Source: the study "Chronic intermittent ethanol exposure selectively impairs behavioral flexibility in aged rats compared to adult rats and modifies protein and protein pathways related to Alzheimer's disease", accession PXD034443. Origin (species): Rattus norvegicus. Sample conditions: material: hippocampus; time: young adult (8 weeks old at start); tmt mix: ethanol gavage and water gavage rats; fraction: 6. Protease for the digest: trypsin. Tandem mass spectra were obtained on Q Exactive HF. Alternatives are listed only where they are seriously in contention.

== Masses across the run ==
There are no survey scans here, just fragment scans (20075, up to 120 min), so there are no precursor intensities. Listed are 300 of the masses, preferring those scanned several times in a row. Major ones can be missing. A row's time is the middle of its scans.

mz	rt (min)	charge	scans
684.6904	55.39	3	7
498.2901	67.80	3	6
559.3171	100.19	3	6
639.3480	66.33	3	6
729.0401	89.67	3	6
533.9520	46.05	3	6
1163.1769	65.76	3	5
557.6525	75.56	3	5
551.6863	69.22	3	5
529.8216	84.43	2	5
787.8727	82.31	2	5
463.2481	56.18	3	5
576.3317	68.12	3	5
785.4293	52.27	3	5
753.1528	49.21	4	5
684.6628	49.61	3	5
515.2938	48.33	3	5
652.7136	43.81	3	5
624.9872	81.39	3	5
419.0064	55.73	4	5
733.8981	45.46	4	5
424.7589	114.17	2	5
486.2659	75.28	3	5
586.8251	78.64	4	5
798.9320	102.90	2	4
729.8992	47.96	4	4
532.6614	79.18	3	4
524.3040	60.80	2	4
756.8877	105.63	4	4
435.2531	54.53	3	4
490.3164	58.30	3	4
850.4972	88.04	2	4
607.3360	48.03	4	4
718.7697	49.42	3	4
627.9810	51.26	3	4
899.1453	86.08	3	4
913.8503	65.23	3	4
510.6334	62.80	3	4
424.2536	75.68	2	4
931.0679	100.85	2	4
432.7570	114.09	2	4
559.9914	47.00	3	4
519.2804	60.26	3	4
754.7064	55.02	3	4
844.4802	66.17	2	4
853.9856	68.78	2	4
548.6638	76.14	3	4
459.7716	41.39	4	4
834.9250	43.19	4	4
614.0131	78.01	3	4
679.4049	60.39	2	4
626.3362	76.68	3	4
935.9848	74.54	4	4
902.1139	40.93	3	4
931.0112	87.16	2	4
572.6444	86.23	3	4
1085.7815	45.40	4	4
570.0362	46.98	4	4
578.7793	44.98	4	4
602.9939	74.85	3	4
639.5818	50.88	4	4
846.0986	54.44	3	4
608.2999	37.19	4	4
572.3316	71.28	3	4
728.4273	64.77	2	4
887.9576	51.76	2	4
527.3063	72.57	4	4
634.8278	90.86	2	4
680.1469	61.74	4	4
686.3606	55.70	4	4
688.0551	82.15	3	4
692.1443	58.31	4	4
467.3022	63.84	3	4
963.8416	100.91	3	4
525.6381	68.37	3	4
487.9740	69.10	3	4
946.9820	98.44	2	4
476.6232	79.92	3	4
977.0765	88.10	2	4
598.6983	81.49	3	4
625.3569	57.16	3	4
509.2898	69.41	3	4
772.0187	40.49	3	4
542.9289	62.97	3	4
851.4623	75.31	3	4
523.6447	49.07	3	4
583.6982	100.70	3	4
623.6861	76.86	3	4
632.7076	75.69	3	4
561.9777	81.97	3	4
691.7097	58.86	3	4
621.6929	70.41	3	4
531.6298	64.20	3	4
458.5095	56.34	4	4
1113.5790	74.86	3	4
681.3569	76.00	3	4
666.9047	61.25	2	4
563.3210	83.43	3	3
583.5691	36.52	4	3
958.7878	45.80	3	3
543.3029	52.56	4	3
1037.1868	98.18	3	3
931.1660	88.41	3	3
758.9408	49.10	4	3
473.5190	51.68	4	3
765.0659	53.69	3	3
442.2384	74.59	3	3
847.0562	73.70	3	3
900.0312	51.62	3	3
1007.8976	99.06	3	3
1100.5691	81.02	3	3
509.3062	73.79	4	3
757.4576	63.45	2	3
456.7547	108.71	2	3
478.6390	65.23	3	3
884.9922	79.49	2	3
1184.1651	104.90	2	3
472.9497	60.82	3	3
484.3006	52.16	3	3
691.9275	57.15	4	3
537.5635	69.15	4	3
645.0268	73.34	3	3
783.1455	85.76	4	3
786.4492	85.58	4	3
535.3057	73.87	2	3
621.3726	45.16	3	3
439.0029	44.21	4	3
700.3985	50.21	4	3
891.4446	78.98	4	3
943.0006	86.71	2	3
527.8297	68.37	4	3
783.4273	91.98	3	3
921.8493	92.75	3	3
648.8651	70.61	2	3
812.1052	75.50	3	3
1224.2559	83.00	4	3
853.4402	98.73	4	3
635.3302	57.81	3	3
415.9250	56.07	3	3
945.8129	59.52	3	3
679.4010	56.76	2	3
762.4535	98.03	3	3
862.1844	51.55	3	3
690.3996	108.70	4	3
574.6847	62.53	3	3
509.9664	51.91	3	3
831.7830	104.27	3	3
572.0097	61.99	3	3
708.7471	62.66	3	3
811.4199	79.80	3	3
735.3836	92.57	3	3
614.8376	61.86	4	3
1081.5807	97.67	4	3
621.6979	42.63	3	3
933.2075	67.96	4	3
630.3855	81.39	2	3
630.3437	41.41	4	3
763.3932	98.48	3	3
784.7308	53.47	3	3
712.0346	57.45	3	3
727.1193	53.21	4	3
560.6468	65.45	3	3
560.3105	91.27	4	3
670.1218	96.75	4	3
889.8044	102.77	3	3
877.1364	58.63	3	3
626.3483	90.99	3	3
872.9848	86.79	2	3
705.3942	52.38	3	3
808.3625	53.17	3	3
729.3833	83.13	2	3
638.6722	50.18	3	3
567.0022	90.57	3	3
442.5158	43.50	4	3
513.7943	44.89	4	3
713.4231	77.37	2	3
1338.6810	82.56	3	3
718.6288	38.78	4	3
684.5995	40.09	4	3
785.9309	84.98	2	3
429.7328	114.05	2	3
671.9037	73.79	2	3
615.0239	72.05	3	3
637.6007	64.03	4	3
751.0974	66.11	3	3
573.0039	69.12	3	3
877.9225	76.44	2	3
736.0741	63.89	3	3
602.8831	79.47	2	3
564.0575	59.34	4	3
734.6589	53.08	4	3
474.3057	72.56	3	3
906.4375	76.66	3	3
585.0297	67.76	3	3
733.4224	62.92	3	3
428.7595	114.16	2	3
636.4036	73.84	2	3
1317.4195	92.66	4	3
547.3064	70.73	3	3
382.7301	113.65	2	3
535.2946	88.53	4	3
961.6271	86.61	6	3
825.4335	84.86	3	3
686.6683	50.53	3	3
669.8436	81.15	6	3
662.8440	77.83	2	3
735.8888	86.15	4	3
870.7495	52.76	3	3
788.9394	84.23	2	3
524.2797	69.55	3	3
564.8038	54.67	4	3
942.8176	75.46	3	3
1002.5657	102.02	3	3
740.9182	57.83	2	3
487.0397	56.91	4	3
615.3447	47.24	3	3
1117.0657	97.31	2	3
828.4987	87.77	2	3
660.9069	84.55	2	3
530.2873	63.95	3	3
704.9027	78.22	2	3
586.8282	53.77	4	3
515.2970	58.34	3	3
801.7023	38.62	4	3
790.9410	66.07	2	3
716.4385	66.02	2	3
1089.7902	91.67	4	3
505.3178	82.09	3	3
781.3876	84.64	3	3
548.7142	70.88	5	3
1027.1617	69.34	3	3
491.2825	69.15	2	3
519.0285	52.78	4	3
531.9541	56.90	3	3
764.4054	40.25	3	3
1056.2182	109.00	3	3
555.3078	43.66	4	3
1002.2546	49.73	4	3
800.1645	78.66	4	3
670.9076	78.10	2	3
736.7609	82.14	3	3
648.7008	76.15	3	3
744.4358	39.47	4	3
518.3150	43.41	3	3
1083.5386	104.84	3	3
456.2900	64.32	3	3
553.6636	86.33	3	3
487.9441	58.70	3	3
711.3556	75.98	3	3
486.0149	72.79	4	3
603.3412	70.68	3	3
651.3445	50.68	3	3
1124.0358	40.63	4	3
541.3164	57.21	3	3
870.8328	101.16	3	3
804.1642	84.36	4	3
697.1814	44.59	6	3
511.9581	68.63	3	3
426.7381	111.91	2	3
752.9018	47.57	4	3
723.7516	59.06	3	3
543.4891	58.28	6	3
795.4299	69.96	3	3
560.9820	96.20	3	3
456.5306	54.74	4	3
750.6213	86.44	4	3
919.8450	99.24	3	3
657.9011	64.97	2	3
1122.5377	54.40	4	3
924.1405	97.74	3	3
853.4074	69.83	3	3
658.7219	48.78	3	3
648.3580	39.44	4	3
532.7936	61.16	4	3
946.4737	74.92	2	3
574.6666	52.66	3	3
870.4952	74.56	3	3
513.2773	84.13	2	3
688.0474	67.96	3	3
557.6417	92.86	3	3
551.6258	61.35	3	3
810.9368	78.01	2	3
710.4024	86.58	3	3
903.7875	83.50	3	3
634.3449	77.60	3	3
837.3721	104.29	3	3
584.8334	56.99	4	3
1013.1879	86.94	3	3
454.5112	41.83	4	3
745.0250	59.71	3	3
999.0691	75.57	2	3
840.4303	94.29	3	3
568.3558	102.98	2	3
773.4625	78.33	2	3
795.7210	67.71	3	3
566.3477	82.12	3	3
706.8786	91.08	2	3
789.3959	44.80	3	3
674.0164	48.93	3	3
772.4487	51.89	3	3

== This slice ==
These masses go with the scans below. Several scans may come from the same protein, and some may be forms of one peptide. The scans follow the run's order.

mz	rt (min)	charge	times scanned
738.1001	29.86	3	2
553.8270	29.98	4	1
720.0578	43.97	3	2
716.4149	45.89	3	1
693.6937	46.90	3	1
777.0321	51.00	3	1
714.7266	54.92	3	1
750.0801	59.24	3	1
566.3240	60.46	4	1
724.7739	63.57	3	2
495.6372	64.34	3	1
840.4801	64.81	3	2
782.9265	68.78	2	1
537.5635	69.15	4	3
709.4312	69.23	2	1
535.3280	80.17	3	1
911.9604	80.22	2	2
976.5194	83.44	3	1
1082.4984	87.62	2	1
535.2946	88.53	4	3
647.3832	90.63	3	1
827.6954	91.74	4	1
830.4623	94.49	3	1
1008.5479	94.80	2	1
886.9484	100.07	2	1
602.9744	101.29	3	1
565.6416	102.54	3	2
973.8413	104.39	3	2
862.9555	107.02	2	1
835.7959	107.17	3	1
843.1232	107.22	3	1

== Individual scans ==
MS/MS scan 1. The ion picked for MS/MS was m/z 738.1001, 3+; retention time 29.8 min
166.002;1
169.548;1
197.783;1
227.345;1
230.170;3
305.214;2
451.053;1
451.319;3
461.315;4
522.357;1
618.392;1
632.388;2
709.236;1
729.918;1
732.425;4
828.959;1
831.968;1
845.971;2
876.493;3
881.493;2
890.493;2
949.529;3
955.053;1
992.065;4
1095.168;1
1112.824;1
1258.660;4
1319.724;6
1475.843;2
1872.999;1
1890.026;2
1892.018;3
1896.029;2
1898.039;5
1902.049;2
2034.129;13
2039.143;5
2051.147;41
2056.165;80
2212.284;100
Interpreted peaks: 305.214 = intact tag, 451.319 = y1, 461.315 = b1, 522.357 = y2, 632.388 = b6^2, 729.918 = b8-NH3^2, 732.425 = p-NH3^3, 845.971 = b10^2, 876.493 = y11^2, 881.493 = b11^2, 949.529 = y6, 1475.843 = b8, 2212.284 = p
Candidates, best first:
#1 [TMTpro]-RPGESK[TMTpro]PDSQAK[TMTpro], probability 90%

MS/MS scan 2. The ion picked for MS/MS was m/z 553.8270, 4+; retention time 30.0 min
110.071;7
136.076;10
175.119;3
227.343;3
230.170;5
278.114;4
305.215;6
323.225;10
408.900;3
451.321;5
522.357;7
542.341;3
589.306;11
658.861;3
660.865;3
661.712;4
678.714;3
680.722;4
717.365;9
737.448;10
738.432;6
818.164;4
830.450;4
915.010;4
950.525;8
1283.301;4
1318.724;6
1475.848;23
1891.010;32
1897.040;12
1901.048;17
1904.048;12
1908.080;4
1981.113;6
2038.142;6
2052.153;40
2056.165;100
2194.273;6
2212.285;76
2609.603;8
Same neutral mass as scan 1, in a different charge state and at about the same time. The peaks in common include scan 1's b8, y1 and y2.
Interpreted peaks: 305.215 = intact tag, 451.321 = y1, 522.357 = y2, 737.448 = y4, 738.432 = b8^2, 1475.848 = b8, 2212.285 = p
Candidates, best first:
#1 [TMTpro]-RPGESK[TMTpro]PDSQAK[TMTpro], probability 90%

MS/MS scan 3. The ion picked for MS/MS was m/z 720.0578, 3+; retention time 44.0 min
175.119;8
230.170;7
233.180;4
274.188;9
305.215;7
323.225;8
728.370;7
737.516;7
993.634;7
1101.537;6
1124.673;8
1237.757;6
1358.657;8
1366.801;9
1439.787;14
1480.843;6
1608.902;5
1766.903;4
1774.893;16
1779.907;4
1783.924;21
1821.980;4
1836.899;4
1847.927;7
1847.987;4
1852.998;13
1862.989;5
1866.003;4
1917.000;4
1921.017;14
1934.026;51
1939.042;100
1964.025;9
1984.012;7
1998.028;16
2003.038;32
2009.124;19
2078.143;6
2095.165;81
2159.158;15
Interpreted peaks: 175.119 = y1, 274.188 = y2, 305.215 = intact tag, 728.370 = y6-CH4SO, 737.516 = b1, 993.634 = b3, 1101.537 = y9-CH4SO, 1124.673 = b4, 1237.757 = b5, 1366.801 = b6, 1480.843 = b7, 1608.902 = b8
Candidates, best first:
#1 [TMTpro]-K[TMTpro]QQMLENQM[Oxidation]EVR, probability 90%

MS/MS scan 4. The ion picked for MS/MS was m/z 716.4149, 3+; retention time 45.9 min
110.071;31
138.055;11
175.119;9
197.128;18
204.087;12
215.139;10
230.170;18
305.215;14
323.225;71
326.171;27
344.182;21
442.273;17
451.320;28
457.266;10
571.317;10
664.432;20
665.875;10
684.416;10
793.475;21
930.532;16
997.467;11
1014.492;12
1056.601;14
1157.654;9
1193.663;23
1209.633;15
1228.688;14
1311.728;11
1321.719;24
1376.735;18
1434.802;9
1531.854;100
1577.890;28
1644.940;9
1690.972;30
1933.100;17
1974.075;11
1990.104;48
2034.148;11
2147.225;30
Interpreted peaks: 110.071 = immonium H, 305.215 = intact tag, 451.320 = y1, 457.266 = y5-NH3^2, 571.317 = y7-H2O^2, 664.432 = y3, 793.475 = y4, 930.532 = y5, 2147.225 = p
Candidates, best first:
#1 [TMTpro]-LTEIINTQHENVK[TMTpro], probability 90%

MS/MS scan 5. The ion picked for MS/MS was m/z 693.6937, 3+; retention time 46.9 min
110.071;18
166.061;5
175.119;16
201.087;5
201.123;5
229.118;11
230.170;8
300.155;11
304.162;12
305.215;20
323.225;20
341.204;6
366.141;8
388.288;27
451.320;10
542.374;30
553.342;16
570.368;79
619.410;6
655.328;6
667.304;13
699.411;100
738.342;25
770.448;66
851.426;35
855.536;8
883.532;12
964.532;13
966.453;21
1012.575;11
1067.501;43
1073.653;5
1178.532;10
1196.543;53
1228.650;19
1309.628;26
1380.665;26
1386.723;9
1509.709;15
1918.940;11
Interpreted peaks: 110.071 = immonium H, 175.119 = y1, 201.087 = internal EA, 201.123 = internal DI-CO, 229.118 = internal DI, 300.155 = internal DIA, 304.162 = y2, 305.215 = intact tag, 341.204 = b3-H2O^2, 542.374 = a2, 553.342 = b2-NH3, 570.368 = b2, 667.304 = y5, 699.411 = b3, 738.342 = y6, 770.448 = b4, 851.426 = y7, 855.536 = a5, 883.532 = b5, 966.453 = y8, 1012.575 = b6, 1067.501 = y9, 1178.532 = y10-H2O, 1196.543 = y10, 1228.650 = b8, 1309.628 = y11, 1380.665 = y12, 1509.709 = y13
Candidates, best first:
#1 K[TMTpro]HEAIETDIAAYEER, probability 99%

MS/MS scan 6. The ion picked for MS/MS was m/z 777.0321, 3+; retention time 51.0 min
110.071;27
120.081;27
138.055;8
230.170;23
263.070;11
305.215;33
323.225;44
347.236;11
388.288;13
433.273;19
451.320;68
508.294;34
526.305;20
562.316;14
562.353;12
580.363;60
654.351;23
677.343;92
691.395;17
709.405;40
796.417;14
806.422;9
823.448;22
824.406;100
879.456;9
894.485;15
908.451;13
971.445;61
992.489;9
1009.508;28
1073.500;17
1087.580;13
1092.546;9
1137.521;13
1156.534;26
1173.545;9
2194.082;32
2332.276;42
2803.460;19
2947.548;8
Interpreted peaks: 120.081 = immonium F, 263.070 = internal M[Oxidation]D, 305.215 = intact tag, 433.273 = b1, 451.320 = y1, 562.316 = b2, 562.353 = y2-H2O, 580.363 = y2, 677.343 = b3, 691.395 = y3-H2O, 709.405 = y3, 796.417 = a4, 806.422 = y4-NH3, 823.448 = y4, 824.406 = b4, 894.485 = y5, 971.445 = b5, 992.489 = y6-NH3, 1009.508 = y6, 1092.546 = y7-CH4SO, 1173.545 = b7
Candidates, best first:
#1 [TMTpro]-QEDFM[Oxidation]TTM[Oxidation]DANEEK[TMTpro], probability 99%

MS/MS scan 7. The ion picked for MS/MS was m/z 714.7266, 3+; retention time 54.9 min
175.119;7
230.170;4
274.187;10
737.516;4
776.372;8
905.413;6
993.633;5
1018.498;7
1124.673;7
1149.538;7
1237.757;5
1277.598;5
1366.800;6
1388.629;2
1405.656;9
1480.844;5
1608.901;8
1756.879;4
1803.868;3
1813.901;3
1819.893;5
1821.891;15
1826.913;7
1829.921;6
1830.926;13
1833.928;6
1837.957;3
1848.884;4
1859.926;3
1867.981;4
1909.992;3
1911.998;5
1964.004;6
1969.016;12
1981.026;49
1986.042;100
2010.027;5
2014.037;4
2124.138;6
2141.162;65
Against scan 3, this peptide measures about 15.99 Da lighter. Shared peaks include that scan's b3, b4, b5, b6, b7, b8, y1 and y2.
Interpreted peaks: 175.119 = y1, 274.187 = y2, 737.516 = b1, 776.372 = y6, 905.413 = y7, 993.633 = b3, 1018.498 = y8, 1124.673 = b4, 1149.538 = y9, 1237.757 = b5, 1277.598 = y10, 1366.800 = b6, 1388.629 = y11-NH3, 1405.656 = y11, 1480.844 = b7, 1608.901 = b8
Candidates, best first:
#1 [TMTpro]-K[TMTpro]QQMLENQMEVR, probability 99%

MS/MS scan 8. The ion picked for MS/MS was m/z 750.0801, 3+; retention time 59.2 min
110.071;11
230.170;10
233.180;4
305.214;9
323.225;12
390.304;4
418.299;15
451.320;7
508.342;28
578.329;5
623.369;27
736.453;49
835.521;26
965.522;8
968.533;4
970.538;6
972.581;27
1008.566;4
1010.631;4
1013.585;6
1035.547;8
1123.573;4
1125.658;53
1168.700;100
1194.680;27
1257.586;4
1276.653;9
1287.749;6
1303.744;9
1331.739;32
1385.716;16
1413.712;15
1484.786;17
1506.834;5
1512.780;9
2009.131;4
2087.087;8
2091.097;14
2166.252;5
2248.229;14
Interpreted peaks: 110.071 = immonium H, 305.214 = intact tag, 390.304 = a1, 418.299 = b1, 451.320 = y1, 508.342 = y2, 578.329 = b2, 623.369 = y3, 736.453 = y4, 835.521 = y5, 972.581 = y6, 1010.631 = b3, 1123.573 = y7, 1125.658 = b4, 1276.653 = b5, 1385.716 = a6, 1413.712 = b6, 1484.786 = a7, 1512.780 = b7, 2248.229 = p
Candidates, best first:
#1 [TMTpro]-LC[Carbamidomethyl]K[TMTpro]DC[Trioxidation]HVIDGK[TMTpro], probability 90%

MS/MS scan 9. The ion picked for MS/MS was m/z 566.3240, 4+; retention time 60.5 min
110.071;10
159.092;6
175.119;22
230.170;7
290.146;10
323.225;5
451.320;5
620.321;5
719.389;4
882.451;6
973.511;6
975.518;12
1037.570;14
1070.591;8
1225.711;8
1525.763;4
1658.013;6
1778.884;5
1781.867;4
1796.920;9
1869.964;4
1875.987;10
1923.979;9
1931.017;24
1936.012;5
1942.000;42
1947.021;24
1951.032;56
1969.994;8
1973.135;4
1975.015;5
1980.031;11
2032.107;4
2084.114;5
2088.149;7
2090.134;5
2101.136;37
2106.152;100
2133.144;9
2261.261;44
Interpreted peaks: 159.092 = immonium W, 175.119 = y1, 290.146 = y2, 1037.570 = y5, 1225.711 = b5, 1525.763 = y9, 1658.013 = b6, 1973.135 = b8, 2088.149 = b9
Candidates, best first:
#1 [TMTpro]-K[TMTpro]EMIDK[TMTpro]WEDR, probability 90%

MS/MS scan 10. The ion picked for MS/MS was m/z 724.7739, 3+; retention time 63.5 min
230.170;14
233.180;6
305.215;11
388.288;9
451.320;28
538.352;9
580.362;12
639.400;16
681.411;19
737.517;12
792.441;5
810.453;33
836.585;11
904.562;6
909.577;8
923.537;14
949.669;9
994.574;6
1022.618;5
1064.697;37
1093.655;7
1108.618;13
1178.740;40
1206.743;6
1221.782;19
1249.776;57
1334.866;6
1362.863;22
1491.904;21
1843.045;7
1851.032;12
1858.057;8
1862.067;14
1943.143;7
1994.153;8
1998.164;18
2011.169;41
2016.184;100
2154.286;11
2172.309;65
Interpreted peaks: 305.215 = intact tag, 451.320 = y1, 580.362 = y2, 681.411 = y3, 737.517 = b1, 792.441 = y4-H2O, 810.453 = y4, 836.585 = b2, 923.537 = y5, 949.669 = b3, 994.574 = y6, 1064.697 = b4, 1108.618 = y7, 1178.740 = b5, 1221.782 = a6, 1249.776 = b6, 1334.866 = a7, 1362.863 = b7, 1491.904 = b8, 2172.309 = p
Candidates, best first:
#1 [TMTpro]-K[TMTpro]VLDNAIETEK[TMTpro], probability 99%

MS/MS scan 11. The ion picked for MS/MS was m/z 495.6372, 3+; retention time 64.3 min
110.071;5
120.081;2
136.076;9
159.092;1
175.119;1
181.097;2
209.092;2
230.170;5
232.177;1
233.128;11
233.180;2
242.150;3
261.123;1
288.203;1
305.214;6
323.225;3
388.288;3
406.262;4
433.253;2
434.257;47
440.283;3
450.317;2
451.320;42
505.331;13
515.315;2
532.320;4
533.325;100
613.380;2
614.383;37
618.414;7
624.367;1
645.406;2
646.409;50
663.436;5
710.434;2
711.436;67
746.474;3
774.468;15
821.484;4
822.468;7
Interpreted peaks: 136.076 = immonium Y, 233.128 = internal PY-CO, 242.150 = internal LQ, 261.123 = internal PY, 305.214 = intact tag, 406.262 = a1, 434.257 = b1, 451.320 = y1, 505.331 = a2, 515.315 = b2-H2O, 533.325 = b2, 614.383 = y2, 618.414 = a3, 646.409 = b3, 711.436 = y3, 746.474 = a4, 774.468 = b4, 821.484 = y4-H2O, 822.468 = y4-NH3
Candidates, best first:
#1 [TMTpro]-EVLQPYK[TMTpro], probability 99%

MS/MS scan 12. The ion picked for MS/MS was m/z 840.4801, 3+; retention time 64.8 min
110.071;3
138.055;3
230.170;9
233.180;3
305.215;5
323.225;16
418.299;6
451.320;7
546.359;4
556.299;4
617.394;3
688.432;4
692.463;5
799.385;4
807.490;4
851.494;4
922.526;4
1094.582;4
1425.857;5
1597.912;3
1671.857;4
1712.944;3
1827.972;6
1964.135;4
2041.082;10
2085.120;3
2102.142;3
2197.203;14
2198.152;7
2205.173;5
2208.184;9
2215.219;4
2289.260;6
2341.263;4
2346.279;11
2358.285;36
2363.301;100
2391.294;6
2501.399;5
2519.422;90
Interpreted peaks: 305.215 = intact tag, 418.299 = b1, 451.320 = y1, 546.359 = b2, 617.394 = b3, 688.432 = b4, 692.463 = y3, 807.490 = y4, 851.494 = b5, 922.526 = b6, 1094.582 = b8, 1425.857 = y7, 1597.912 = b10, 1712.944 = b11, 1827.972 = b12, 2085.120 = y14-NH3, 2102.142 = y14, 2519.422 = p
Candidates, best first:
#1 [TMTpro]-LQAAYAGDK[TMTpro]ADDIQK[TMTpro], probability 99%

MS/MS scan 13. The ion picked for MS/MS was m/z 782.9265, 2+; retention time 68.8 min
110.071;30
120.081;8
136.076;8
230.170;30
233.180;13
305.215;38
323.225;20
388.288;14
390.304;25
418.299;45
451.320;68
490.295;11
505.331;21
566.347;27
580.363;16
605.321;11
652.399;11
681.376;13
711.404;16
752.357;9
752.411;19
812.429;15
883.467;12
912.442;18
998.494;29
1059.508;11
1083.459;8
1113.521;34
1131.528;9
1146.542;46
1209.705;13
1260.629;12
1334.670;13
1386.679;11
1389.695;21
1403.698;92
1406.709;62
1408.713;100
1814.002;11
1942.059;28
Interpreted peaks: 120.081 = immonium F, 305.215 = intact tag, 390.304 = a1, 418.299 = b1, 451.320 = y1, 505.331 = b2, 566.347 = y2, 652.399 = b3, 681.376 = y3, 752.411 = y4, 812.429 = b4, 883.467 = b5, 912.442 = y5, 998.494 = b6, 1059.508 = y6, 1113.521 = b7, 1146.542 = y7
Candidates, best first:
#1 [TMTpro]-ISFC[Carbamidomethyl]ADDK[TMTpro] selected as M+1, probability 90%

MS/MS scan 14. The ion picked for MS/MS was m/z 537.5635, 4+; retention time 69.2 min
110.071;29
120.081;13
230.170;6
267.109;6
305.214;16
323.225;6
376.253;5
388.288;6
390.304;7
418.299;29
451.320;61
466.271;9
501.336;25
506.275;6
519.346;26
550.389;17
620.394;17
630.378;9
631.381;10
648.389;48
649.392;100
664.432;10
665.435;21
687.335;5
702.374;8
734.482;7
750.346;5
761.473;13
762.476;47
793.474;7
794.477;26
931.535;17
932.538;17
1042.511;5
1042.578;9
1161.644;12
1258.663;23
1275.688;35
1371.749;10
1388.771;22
The same neutral mass as scan 4, at another charge, but 23 min later. The peaks in common include that scan's y1, y3 and y4.
Interpreted peaks: 110.071 = immonium H, 305.214 = intact tag, 390.304 = a1, 418.299 = b1, 451.320 = y1, 501.336 = b2-H2O, 519.346 = b2, 550.389 = y2, 620.394 = a3, 630.378 = b3-H2O, 648.389 = b3, 664.432 = y3, 761.473 = b4, 793.474 = y4
Candidates, best first:
#1 [TMTpro]-LTEIINTQHENVK[TMTpro], probability 99%

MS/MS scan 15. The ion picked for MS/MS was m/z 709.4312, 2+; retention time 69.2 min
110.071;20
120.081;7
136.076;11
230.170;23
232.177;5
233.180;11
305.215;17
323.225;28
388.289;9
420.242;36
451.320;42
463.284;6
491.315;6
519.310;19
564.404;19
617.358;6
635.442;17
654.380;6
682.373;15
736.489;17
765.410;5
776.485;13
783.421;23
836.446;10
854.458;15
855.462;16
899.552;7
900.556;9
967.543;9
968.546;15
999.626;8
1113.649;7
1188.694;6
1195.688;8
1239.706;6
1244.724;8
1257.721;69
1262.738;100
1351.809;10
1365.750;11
Interpreted peaks: 136.076 = immonium Y, 305.215 = intact tag, 420.242 = b1, 451.320 = y1, 491.315 = a2, 519.310 = b2, 564.404 = y2, 635.442 = y3, 654.380 = a3, 682.373 = b3, 736.489 = y4, 765.410 = b4-H2O, 783.421 = b4, 836.446 = b5-H2O, 854.458 = b5, 855.462 = b5 13C, 899.552 = y5, 967.543 = b6
Candidates, best first:
#1 [TMTpro]-DVYTALK[TMTpro], probability 99%

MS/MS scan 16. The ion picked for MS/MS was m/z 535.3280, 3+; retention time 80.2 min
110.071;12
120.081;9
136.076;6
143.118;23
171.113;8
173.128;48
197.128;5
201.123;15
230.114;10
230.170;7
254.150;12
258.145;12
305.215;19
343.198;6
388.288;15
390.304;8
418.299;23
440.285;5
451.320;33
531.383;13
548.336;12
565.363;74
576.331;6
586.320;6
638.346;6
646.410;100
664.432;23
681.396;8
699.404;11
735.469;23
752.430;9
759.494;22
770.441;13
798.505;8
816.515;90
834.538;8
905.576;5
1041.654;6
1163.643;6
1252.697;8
Interpreted peaks: 143.118 = internal LG-CO, 171.113 = internal LG, 173.128 = a2, 201.123 = b2, 230.114 = internal TQ, 258.145 = b3, 305.215 = intact tag, 343.198 = internal TQL, 451.320 = y1, 548.336 = y2-NH3, 565.363 = y2, 586.320 = b6, 664.432 = y3, 681.396 = b7-H2O, 699.404 = b7, 735.469 = y4, 752.430 = b8-H2O, 770.441 = b8, 834.538 = y5, 905.576 = y6
Candidates, best first:
#1 SLGVTQLAVAVNK[TMTpro], probability 99%

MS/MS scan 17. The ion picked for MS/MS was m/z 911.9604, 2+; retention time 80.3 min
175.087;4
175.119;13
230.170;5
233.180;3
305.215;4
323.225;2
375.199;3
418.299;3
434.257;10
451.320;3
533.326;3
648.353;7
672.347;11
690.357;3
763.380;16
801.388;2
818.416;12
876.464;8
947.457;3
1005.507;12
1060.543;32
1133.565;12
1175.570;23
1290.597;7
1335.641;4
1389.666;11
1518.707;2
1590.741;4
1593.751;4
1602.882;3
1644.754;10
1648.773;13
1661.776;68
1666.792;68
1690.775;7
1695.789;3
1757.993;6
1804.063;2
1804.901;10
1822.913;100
Interpreted peaks: 175.119 = y1, 305.215 = intact tag, 375.199 = y3, 434.257 = b1, 533.326 = b2, 648.353 = b3, 672.347 = y5-H2O, 690.357 = y5, 763.380 = b4, 801.388 = y6-NH3, 818.416 = y6, 876.464 = b5, 947.457 = y7, 1005.507 = b6, 1060.543 = y8, 1133.565 = b7, 1175.570 = y9, 1290.597 = y10, 1335.641 = b8, 1389.666 = y11, 1822.913 = p
Candidates, best first:
#1 [TMTpro]-EVDDLEQW[Oxidation]IAER, probability 90%

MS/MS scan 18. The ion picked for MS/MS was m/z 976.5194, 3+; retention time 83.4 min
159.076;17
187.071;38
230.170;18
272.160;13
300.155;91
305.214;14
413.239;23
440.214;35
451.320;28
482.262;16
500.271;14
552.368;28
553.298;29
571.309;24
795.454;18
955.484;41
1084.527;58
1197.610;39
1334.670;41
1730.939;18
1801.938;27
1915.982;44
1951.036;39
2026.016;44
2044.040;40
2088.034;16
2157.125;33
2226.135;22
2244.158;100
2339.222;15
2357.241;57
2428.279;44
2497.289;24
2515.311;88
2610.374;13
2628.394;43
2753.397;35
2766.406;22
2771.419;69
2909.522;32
Interpreted peaks: 305.214 = intact tag, 451.320 = y1, 552.368 = y2, 795.454 = y4, 955.484 = y5, 1084.527 = y6, 1197.610 = y7, 1334.670 = y8, 1730.939 = b13
Candidates, best first:
#1 [TMTpro]-DALLSALSIQNYHLEC[Carbamidomethyl]NETK[TMTpro], probability 90%

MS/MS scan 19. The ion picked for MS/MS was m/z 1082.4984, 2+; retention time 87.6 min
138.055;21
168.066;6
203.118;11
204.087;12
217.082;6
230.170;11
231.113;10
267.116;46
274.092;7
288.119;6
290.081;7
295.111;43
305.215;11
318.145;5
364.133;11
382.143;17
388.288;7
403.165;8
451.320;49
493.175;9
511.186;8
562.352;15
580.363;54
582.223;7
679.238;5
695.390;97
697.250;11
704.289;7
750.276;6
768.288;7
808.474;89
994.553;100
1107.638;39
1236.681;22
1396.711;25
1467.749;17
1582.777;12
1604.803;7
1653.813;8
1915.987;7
Interpreted peaks: 217.082 = internal SE, 231.113 = b2-CH4SO, 267.116 = a2, 288.119 = internal SEA, 290.081 = internal C[Carbamidomethyl]E, 295.111 = b2, 305.215 = intact tag, 318.145 = b3-CH4SO, 364.133 = b3-H2O, 382.143 = b3, 403.165 = internal C[Carbamidomethyl]EL, 451.320 = y1, 493.175 = b4-H2O, 511.186 = b4, 562.352 = y2-H2O, 580.363 = y2, 582.223 = b5, 679.238 = b6-H2O, 695.390 = y3, 697.250 = b6, 704.289 = b7-CH4SO, 750.276 = b7-H2O, 768.288 = b7, 808.474 = y4, 994.553 = y5, 1107.638 = y6, 1236.681 = y7, 1396.711 = y8, 1467.749 = y9, 1582.777 = y10, 1653.813 = y11
Candidates, best first:
#1 M[Oxidation]FSEADAC[Carbamidomethyl]ELWIDEK[TMTpro], probability 99%

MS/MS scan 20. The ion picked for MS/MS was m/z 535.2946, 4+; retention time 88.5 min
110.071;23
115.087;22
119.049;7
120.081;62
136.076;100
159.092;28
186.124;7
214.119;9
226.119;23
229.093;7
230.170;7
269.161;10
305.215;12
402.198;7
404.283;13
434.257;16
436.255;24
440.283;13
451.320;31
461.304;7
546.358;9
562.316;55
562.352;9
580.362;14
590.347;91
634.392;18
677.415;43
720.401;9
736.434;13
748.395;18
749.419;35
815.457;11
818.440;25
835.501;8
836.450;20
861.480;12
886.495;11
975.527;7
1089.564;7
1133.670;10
Interpreted peaks: 159.092 = immonium W, 305.215 = intact tag, 434.257 = b1, 451.320 = y1, 562.316 = b2, 562.352 = y2-H2O, 580.362 = y2, 677.415 = y3, 720.401 = a3, 748.395 = b3, 861.480 = b4, 975.527 = b5, 1089.564 = b6
Candidates, best first:
#1 [TMTpro]-EQWLNNMQIPEK[TMTpro], probability 99%

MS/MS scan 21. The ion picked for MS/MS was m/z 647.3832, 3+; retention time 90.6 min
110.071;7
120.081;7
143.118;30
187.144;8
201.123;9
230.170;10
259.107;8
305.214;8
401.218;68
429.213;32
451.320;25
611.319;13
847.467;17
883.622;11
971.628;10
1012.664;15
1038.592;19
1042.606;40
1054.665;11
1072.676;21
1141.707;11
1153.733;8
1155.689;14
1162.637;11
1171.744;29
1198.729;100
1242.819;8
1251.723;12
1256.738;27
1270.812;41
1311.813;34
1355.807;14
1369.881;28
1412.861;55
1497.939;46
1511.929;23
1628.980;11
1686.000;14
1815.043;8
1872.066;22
Interpreted peaks: none
Candidates, best first: no peptide assigned

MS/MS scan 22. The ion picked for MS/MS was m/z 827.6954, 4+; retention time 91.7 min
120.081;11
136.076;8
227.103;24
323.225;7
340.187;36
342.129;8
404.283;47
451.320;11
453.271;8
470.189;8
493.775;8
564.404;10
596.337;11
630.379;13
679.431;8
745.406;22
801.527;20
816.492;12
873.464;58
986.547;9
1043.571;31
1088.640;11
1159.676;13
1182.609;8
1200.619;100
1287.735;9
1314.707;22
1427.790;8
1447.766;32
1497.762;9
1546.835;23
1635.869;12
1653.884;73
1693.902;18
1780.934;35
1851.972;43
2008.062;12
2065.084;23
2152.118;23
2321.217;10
Interpreted peaks: 120.081 = immonium F, 227.103 = internal PE, 342.129 = internal PED, 404.283 = b1, 470.189 = internal PEDQ, 630.379 = b3, 745.406 = b4, 801.527 = y4, 873.464 = b5, 986.547 = b6, 1043.571 = b7, 1088.640 = y7, 1159.676 = y8, 1287.735 = y9, 1447.766 = y10, 1546.835 = y11, 1693.902 = y12, 1780.934 = y13, 1851.972 = y14, 2008.062 = y16, 2065.084 = y17, 2152.118 = y18
Candidates, best first:
#1 [TMTpro]-VPEDQIGLSGGVASFVC[Carbamidomethyl]QATGEPK[TMTpro]PR, probability 99%

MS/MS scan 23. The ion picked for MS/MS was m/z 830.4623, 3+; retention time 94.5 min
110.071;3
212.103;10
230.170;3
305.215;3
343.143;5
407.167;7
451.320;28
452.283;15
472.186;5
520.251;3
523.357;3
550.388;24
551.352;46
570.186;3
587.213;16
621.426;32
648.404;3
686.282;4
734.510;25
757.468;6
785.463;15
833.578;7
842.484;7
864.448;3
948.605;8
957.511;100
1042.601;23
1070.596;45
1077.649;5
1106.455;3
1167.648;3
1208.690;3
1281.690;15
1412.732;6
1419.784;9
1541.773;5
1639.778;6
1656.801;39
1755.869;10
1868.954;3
Interpreted peaks: 110.071 = immonium H, 212.103 = internal PN, 305.215 = intact tag, 343.143 = internal PNM, 407.167 = internal PHGD, 451.320 = y1, 452.283 = b1, 472.186 = internal PNME, 520.251 = internal PHGDI, 523.357 = a2, 550.388 = y2, 551.352 = b2, 587.213 = internal PNMED, 621.426 = y3, 648.404 = b3, 686.282 = internal PNMEDV, 734.510 = y4, 757.468 = a4, 785.463 = b4, 833.578 = y5, 842.484 = b5, 948.605 = y6, 957.511 = b6, 1042.601 = a7, 1070.596 = b7, 1077.649 = y7, 1167.648 = b8, 1208.690 = y8, 1281.690 = b9, 1412.732 = b10, 1419.784 = y10, 1541.773 = b11, 1639.778 = b12-NH3, 1656.801 = b12, 1755.869 = b13, 1868.954 = b14
Candidates, best first:
#1 [TMTpro]-FVPHGDIPNMEDVLAVK[TMTpro], probability 99%

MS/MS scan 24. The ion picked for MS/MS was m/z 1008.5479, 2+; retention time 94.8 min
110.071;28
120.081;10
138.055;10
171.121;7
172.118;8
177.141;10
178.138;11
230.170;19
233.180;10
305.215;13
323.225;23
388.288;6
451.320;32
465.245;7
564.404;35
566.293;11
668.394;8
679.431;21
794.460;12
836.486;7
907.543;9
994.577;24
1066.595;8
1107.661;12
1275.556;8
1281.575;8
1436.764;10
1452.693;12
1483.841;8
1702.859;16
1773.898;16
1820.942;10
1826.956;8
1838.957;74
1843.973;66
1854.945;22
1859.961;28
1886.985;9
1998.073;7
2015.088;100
Interpreted peaks: 110.071 = immonium H, 120.081 = immonium F, 305.215 = intact tag, 451.320 = y1, 564.404 = y2, 679.431 = y3, 1452.693 = b10
Candidates, best first:
#1 [TMTpro]-SC[Carbamidomethyl]PTGVFHFDIK[TMTpro], probability 60%

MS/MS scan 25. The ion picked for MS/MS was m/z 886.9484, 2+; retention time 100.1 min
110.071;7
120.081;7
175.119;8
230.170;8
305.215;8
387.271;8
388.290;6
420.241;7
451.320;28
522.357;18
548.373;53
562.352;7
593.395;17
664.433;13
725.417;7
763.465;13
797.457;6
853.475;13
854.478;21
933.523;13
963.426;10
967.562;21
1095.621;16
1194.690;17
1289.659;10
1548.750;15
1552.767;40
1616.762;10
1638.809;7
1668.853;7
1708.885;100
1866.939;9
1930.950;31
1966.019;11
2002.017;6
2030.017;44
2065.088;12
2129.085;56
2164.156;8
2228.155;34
Interpreted peaks: none
Candidates, best first: no peptide assigned

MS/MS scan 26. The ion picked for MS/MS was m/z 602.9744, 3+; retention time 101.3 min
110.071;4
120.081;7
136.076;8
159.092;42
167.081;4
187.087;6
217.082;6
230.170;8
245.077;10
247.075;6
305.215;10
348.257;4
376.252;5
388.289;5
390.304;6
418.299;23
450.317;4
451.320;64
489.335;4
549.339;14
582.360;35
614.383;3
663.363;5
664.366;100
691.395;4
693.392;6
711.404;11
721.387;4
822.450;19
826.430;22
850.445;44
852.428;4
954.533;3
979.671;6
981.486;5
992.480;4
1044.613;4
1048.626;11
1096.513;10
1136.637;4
Interpreted peaks: 159.092 = immonium W, 217.082 = internal DE-CO, 245.077 = internal DE, 247.075 = internal MD, 305.215 = intact tag, 390.304 = a1, 418.299 = b1, 451.320 = y1, 549.339 = b2, 582.360 = y2, 664.366 = b3, 693.392 = y3-H2O, 711.404 = y3, 822.450 = a4, 826.430 = y4, 850.445 = b4, 981.486 = b5, 1096.513 = b6
Candidates, best first:
#1 [TMTpro]-IMDWMDEMK[TMTpro], probability 99%

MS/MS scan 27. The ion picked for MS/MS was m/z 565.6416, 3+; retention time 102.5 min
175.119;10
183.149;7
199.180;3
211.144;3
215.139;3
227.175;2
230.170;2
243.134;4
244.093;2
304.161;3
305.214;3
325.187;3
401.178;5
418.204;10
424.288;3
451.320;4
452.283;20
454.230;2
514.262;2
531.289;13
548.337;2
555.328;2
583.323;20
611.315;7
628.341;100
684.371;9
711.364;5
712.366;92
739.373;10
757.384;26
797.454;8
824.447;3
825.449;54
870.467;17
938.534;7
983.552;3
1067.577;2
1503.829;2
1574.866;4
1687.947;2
Interpreted peaks: 175.119 = y1, 183.149 = internal PL-CO, 199.180 = internal LL-CO, 211.144 = internal PL, 215.139 = internal EL-CO, 227.175 = internal LL, 243.134 = internal EL, 244.093 = internal NE, 304.161 = y2, 305.214 = intact tag, 325.187 = internal PLN, 401.178 = y3-NH3, 418.204 = y3, 424.288 = a1, 452.283 = b1, 454.230 = internal EPLN, 514.262 = y4-NH3, 531.289 = y4, 555.328 = a2, 583.323 = b2, 611.315 = y5-NH3, 628.341 = y5, 684.371 = a3, 712.366 = b3, 739.373 = y6-H2O, 757.384 = y6, 797.454 = a4, 825.449 = b4, 870.467 = y7, 938.534 = b5, 983.552 = y8, 1067.577 = b6
Candidates, best first:
#1 [TMTpro]-FMELLEPLNER, probability 99%

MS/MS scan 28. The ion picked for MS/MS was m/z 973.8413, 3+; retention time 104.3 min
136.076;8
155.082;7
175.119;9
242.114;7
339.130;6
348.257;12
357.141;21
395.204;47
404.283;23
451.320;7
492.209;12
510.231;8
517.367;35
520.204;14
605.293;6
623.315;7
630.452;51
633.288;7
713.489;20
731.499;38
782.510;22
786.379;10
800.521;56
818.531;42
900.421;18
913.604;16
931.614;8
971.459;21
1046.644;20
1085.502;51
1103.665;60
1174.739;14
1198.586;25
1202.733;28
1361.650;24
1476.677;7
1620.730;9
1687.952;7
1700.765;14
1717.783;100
Interpreted peaks: 136.076 = immonium Y, 155.082 = internal PG, 175.119 = y1, 242.114 = internal PGS, 357.141 = internal PGSD, 395.204 = y3, 404.283 = b1, 510.231 = y4, 517.367 = b2, 520.204 = internal PGSDY, 623.315 = y5, 630.452 = b3, 633.288 = internal PGSDYI, 713.489 = b4-H2O, 731.499 = b4, 786.379 = y6, 800.521 = b5-H2O, 818.531 = b5, 900.421 = y7, 913.604 = b6-H2O, 931.614 = b6, 971.459 = y8, 1046.644 = b7, 1085.502 = y9, 1103.665 = b8, 1174.739 = a9, 1198.586 = y10, 1202.733 = b9, 1361.650 = y11, 1476.677 = y12, 1620.730 = y14, 1700.765 = y15-NH3, 1717.783 = y15
Candidates, best first:
#1 [TMTpro]-VLLTSIDGVPGSDYINANYIDGYR, probability 99%

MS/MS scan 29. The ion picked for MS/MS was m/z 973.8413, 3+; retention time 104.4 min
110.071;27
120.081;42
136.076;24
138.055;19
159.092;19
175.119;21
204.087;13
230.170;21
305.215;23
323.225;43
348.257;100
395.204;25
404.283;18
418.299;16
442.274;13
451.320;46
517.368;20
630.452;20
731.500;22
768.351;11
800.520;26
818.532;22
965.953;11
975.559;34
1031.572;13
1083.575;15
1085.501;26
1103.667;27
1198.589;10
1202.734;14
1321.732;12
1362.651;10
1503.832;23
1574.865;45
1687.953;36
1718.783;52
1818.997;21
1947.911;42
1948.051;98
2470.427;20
The same precursor as scan 28 and at about the same time. The peaks in common include scan 28's b4, b5, b8, b9, y1, y3, y9 and y10.
Interpreted peaks: 136.076 = immonium Y, 175.119 = y1, 305.215 = intact tag, 395.204 = y3, 404.283 = b1, 517.368 = b2, 630.452 = b3, 731.500 = b4, 800.520 = b5-H2O, 818.532 = b5, 1085.501 = y9, 1103.667 = b8, 1198.589 = y10, 1202.734 = b9
Candidates, best first:
#1 [TMTpro]-VLLTSIDGVPGSDYINANYIDGYR, probability 90%

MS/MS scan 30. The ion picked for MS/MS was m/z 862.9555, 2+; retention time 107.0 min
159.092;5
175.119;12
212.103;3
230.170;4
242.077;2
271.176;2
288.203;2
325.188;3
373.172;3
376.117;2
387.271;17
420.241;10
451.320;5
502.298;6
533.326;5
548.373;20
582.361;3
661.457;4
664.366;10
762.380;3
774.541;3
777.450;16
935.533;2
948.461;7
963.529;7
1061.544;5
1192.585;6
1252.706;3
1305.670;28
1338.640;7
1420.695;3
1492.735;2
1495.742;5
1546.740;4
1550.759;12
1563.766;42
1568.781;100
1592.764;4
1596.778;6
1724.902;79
Interpreted peaks: 159.092 = immonium W, 175.119 = y1, 271.176 = y2-NH3, 288.203 = y2, 376.117 = internal MED, 387.271 = y3, 420.241 = b1, 502.298 = y4, 533.326 = b2, 664.366 = b3, 762.380 = y6, 777.450 = b4, 935.533 = a5, 948.461 = y7, 963.529 = b5, 1061.544 = y8, 1192.585 = y9, 1305.670 = y10, 1338.640 = b8, 1724.902 = p
Candidates, best first:
#1 [TMTpro]-DLMLWMEDVIR, probability 99%

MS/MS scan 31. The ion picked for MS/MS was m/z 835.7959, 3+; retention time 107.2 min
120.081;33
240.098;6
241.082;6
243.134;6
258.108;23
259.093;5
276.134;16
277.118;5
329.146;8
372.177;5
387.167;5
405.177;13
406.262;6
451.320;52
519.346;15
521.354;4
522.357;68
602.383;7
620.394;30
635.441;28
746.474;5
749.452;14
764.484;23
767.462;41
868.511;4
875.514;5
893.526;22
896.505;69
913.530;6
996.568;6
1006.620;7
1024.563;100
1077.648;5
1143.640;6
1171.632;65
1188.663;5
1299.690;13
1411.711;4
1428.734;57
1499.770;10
Interpreted peaks: 120.081 = immonium F, 240.098 = internal EQ-H2O, 241.082 = internal EE-H2O, 243.134 = internal LE, 258.108 = internal EQ, 259.093 = internal EE, 276.134 = internal QF, 277.118 = internal FE, 329.146 = internal QEA, 372.177 = internal LEE, 387.167 = internal FEQ-H2O, 405.177 = internal FEQ, 406.262 = b1, 451.320 = y1, 519.346 = b2, 522.357 = y2, 602.383 = b3-H2O, 620.394 = b3, 635.441 = y3, 746.474 = y4-H2O, 749.452 = b4-H2O, 764.484 = y4, 767.462 = b4, 868.511 = a5, 875.514 = y5-H2O, 893.526 = y5, 896.505 = b5, 996.568 = a6, 1024.563 = b6, 1077.648 = y7, 1143.640 = a7, 1171.632 = b7, 1299.690 = b8, 1411.711 = b9-NH3, 1428.734 = b9, 1499.770 = b10
Candidates, best first:
#1 [TMTpro]-TITFEQFQEALEELAK[TMTpro], probability 99%

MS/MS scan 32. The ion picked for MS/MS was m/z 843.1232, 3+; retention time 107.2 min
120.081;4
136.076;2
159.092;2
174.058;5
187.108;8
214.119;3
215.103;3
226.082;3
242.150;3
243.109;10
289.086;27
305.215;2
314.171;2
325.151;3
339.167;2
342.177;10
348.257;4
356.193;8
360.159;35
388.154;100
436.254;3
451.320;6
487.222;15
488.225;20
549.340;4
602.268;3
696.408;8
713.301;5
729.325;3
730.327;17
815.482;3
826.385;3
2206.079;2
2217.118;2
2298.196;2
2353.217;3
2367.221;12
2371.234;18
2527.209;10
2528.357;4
Interpreted peaks: 120.081 = immonium F, 305.215 = intact tag, 451.320 = y1
Candidates, best first:
#1 [TMTpro]-TITFEQFQEALEELAK[TMTpro], carrying a sodium ion in place of a proton (+21.982 Da) at an undetermined site, probability 40%

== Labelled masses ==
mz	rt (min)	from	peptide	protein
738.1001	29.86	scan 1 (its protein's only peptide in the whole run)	[TMTpro]-RPGESK[TMTpro]PDSQAK[TMTpro]	Tceal5 (rests on one peptide)
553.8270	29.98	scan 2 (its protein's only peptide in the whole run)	[TMTpro]-RPGESK[TMTpro]PDSQAK[TMTpro]	Tceal5 (rests on one peptide)
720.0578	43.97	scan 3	[TMTpro]-K[TMTpro]QQMLENQM[Oxidation]EVR	Sptbn1
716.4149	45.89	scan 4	[TMTpro]-LTEIINTQHENVK[TMTpro]	Gpd1
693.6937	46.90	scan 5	K[TMTpro]HEAIETDIAAYEER	Sptbn1
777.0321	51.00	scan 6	[TMTpro]-QEDFM[Oxidation]TTM[Oxidation]DANEEK[TMTpro]	Sptbn1
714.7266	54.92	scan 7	[TMTpro]-K[TMTpro]QQMLENQMEVR	Sptbn1
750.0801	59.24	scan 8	[TMTpro]-LC[Carbamidomethyl]K[TMTpro]DC[Trioxidation]HVIDGK[TMTpro]	Tppp
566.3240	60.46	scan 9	[TMTpro]-K[TMTpro]EMIDK[TMTpro]WEDR	Sptbn1
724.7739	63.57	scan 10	[TMTpro]-K[TMTpro]VLDNAIETEK[TMTpro]	Sptbn1
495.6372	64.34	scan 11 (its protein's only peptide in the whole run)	[TMTpro]-EVLQPYK[TMTpro]	C18h5orf63 (rests on one peptide)
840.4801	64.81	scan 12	[TMTpro]-LQAAYAGDK[TMTpro]ADDIQK[TMTpro]	Sptbn1
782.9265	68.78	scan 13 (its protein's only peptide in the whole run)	[TMTpro]-ISFC[Carbamidomethyl]ADDK[TMTpro] selected as M+1	Gulp1 (rests on one peptide)
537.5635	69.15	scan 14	[TMTpro]-LTEIINTQHENVK[TMTpro]	Gpd1
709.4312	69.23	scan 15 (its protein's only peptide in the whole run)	[TMTpro]-DVYTALK[TMTpro]	Spire1 (rests on one peptide)
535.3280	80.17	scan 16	SLGVTQLAVAVNK[TMTpro]	Hbs1l
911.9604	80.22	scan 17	[TMTpro]-EVDDLEQW[Oxidation]IAER	Sptbn1
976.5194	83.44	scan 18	[TMTpro]-DALLSALSIQNYHLEC[Carbamidomethyl]NETK[TMTpro]	Sptbn1
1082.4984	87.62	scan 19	M[Oxidation]FSEADAC[Carbamidomethyl]ELWIDEK[TMTpro]	Sptbn1
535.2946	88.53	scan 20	[TMTpro]-EQWLNNMQIPEK[TMTpro]	Sptbn1
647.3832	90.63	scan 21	no label	-
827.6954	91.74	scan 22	[TMTpro]-VPEDQIGLSGGVASFVC[Carbamidomethyl]QATGEPK[TMTpro]PR	Ptprf
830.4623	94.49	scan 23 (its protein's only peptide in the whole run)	[TMTpro]-FVPHGDIPNMEDVLAVK[TMTpro]	Lgi2 (rests on one peptide)
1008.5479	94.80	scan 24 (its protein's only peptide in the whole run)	[TMTpro]-SC[Carbamidomethyl]PTGVFHFDIK[TMTpro] (uncertain)	Rag2, if the peptide is right (rests on one peptide)
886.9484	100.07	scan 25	no label	-
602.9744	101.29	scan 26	[TMTpro]-IMDWMDEMK[TMTpro]	Sptbn1
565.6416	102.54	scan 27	[TMTpro]-FMELLEPLNER	Sptbn1
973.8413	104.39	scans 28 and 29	[TMTpro]-VLLTSIDGVPGSDYINANYIDGYR	Ptprf
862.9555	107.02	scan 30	[TMTpro]-DLMLWMEDVIR	Sptbn1
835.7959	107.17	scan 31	[TMTpro]-TITFEQFQEALEELAK[TMTpro]	Tppp
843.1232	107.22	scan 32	[TMTpro]-TITFEQFQEALEELAK[TMTpro] with a sodium ion in place of a proton (+21.982 Da) (unlocalised) (only a guess)	Tppp, if the peptide is right

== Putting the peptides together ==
- Scans 3, 5, 6, 7, 9, 10, 12, 17, 18, 19, 20, 26, 27 and 30: 13 peptides of Spectrin beta chain (Sptbn1, A6JQC5). These scans cover residues 292-302, 463-477, 540-548, 854-880, 949-968, 1211-1224, 1421-1432, 1467-1477, 1706-1717, 1870-1884, 1922-1932 and 2000-2009 of its 2363 residues.
- Scans 8 and 31: 2 peptides of Tubulin polymerization-promoting protein (Tppp, D3ZQL7). These scans cover residues 78-88 and 109-124 of its 218 residues. Scan 32 may belong here too.
- Scans 22, 28 and 29: 2 peptides of Receptor-type tyrosine-protein phosphatase F (Ptprf, Q64604). These scans cover residues 38-63 and 1383-1406 of its 1898 residues.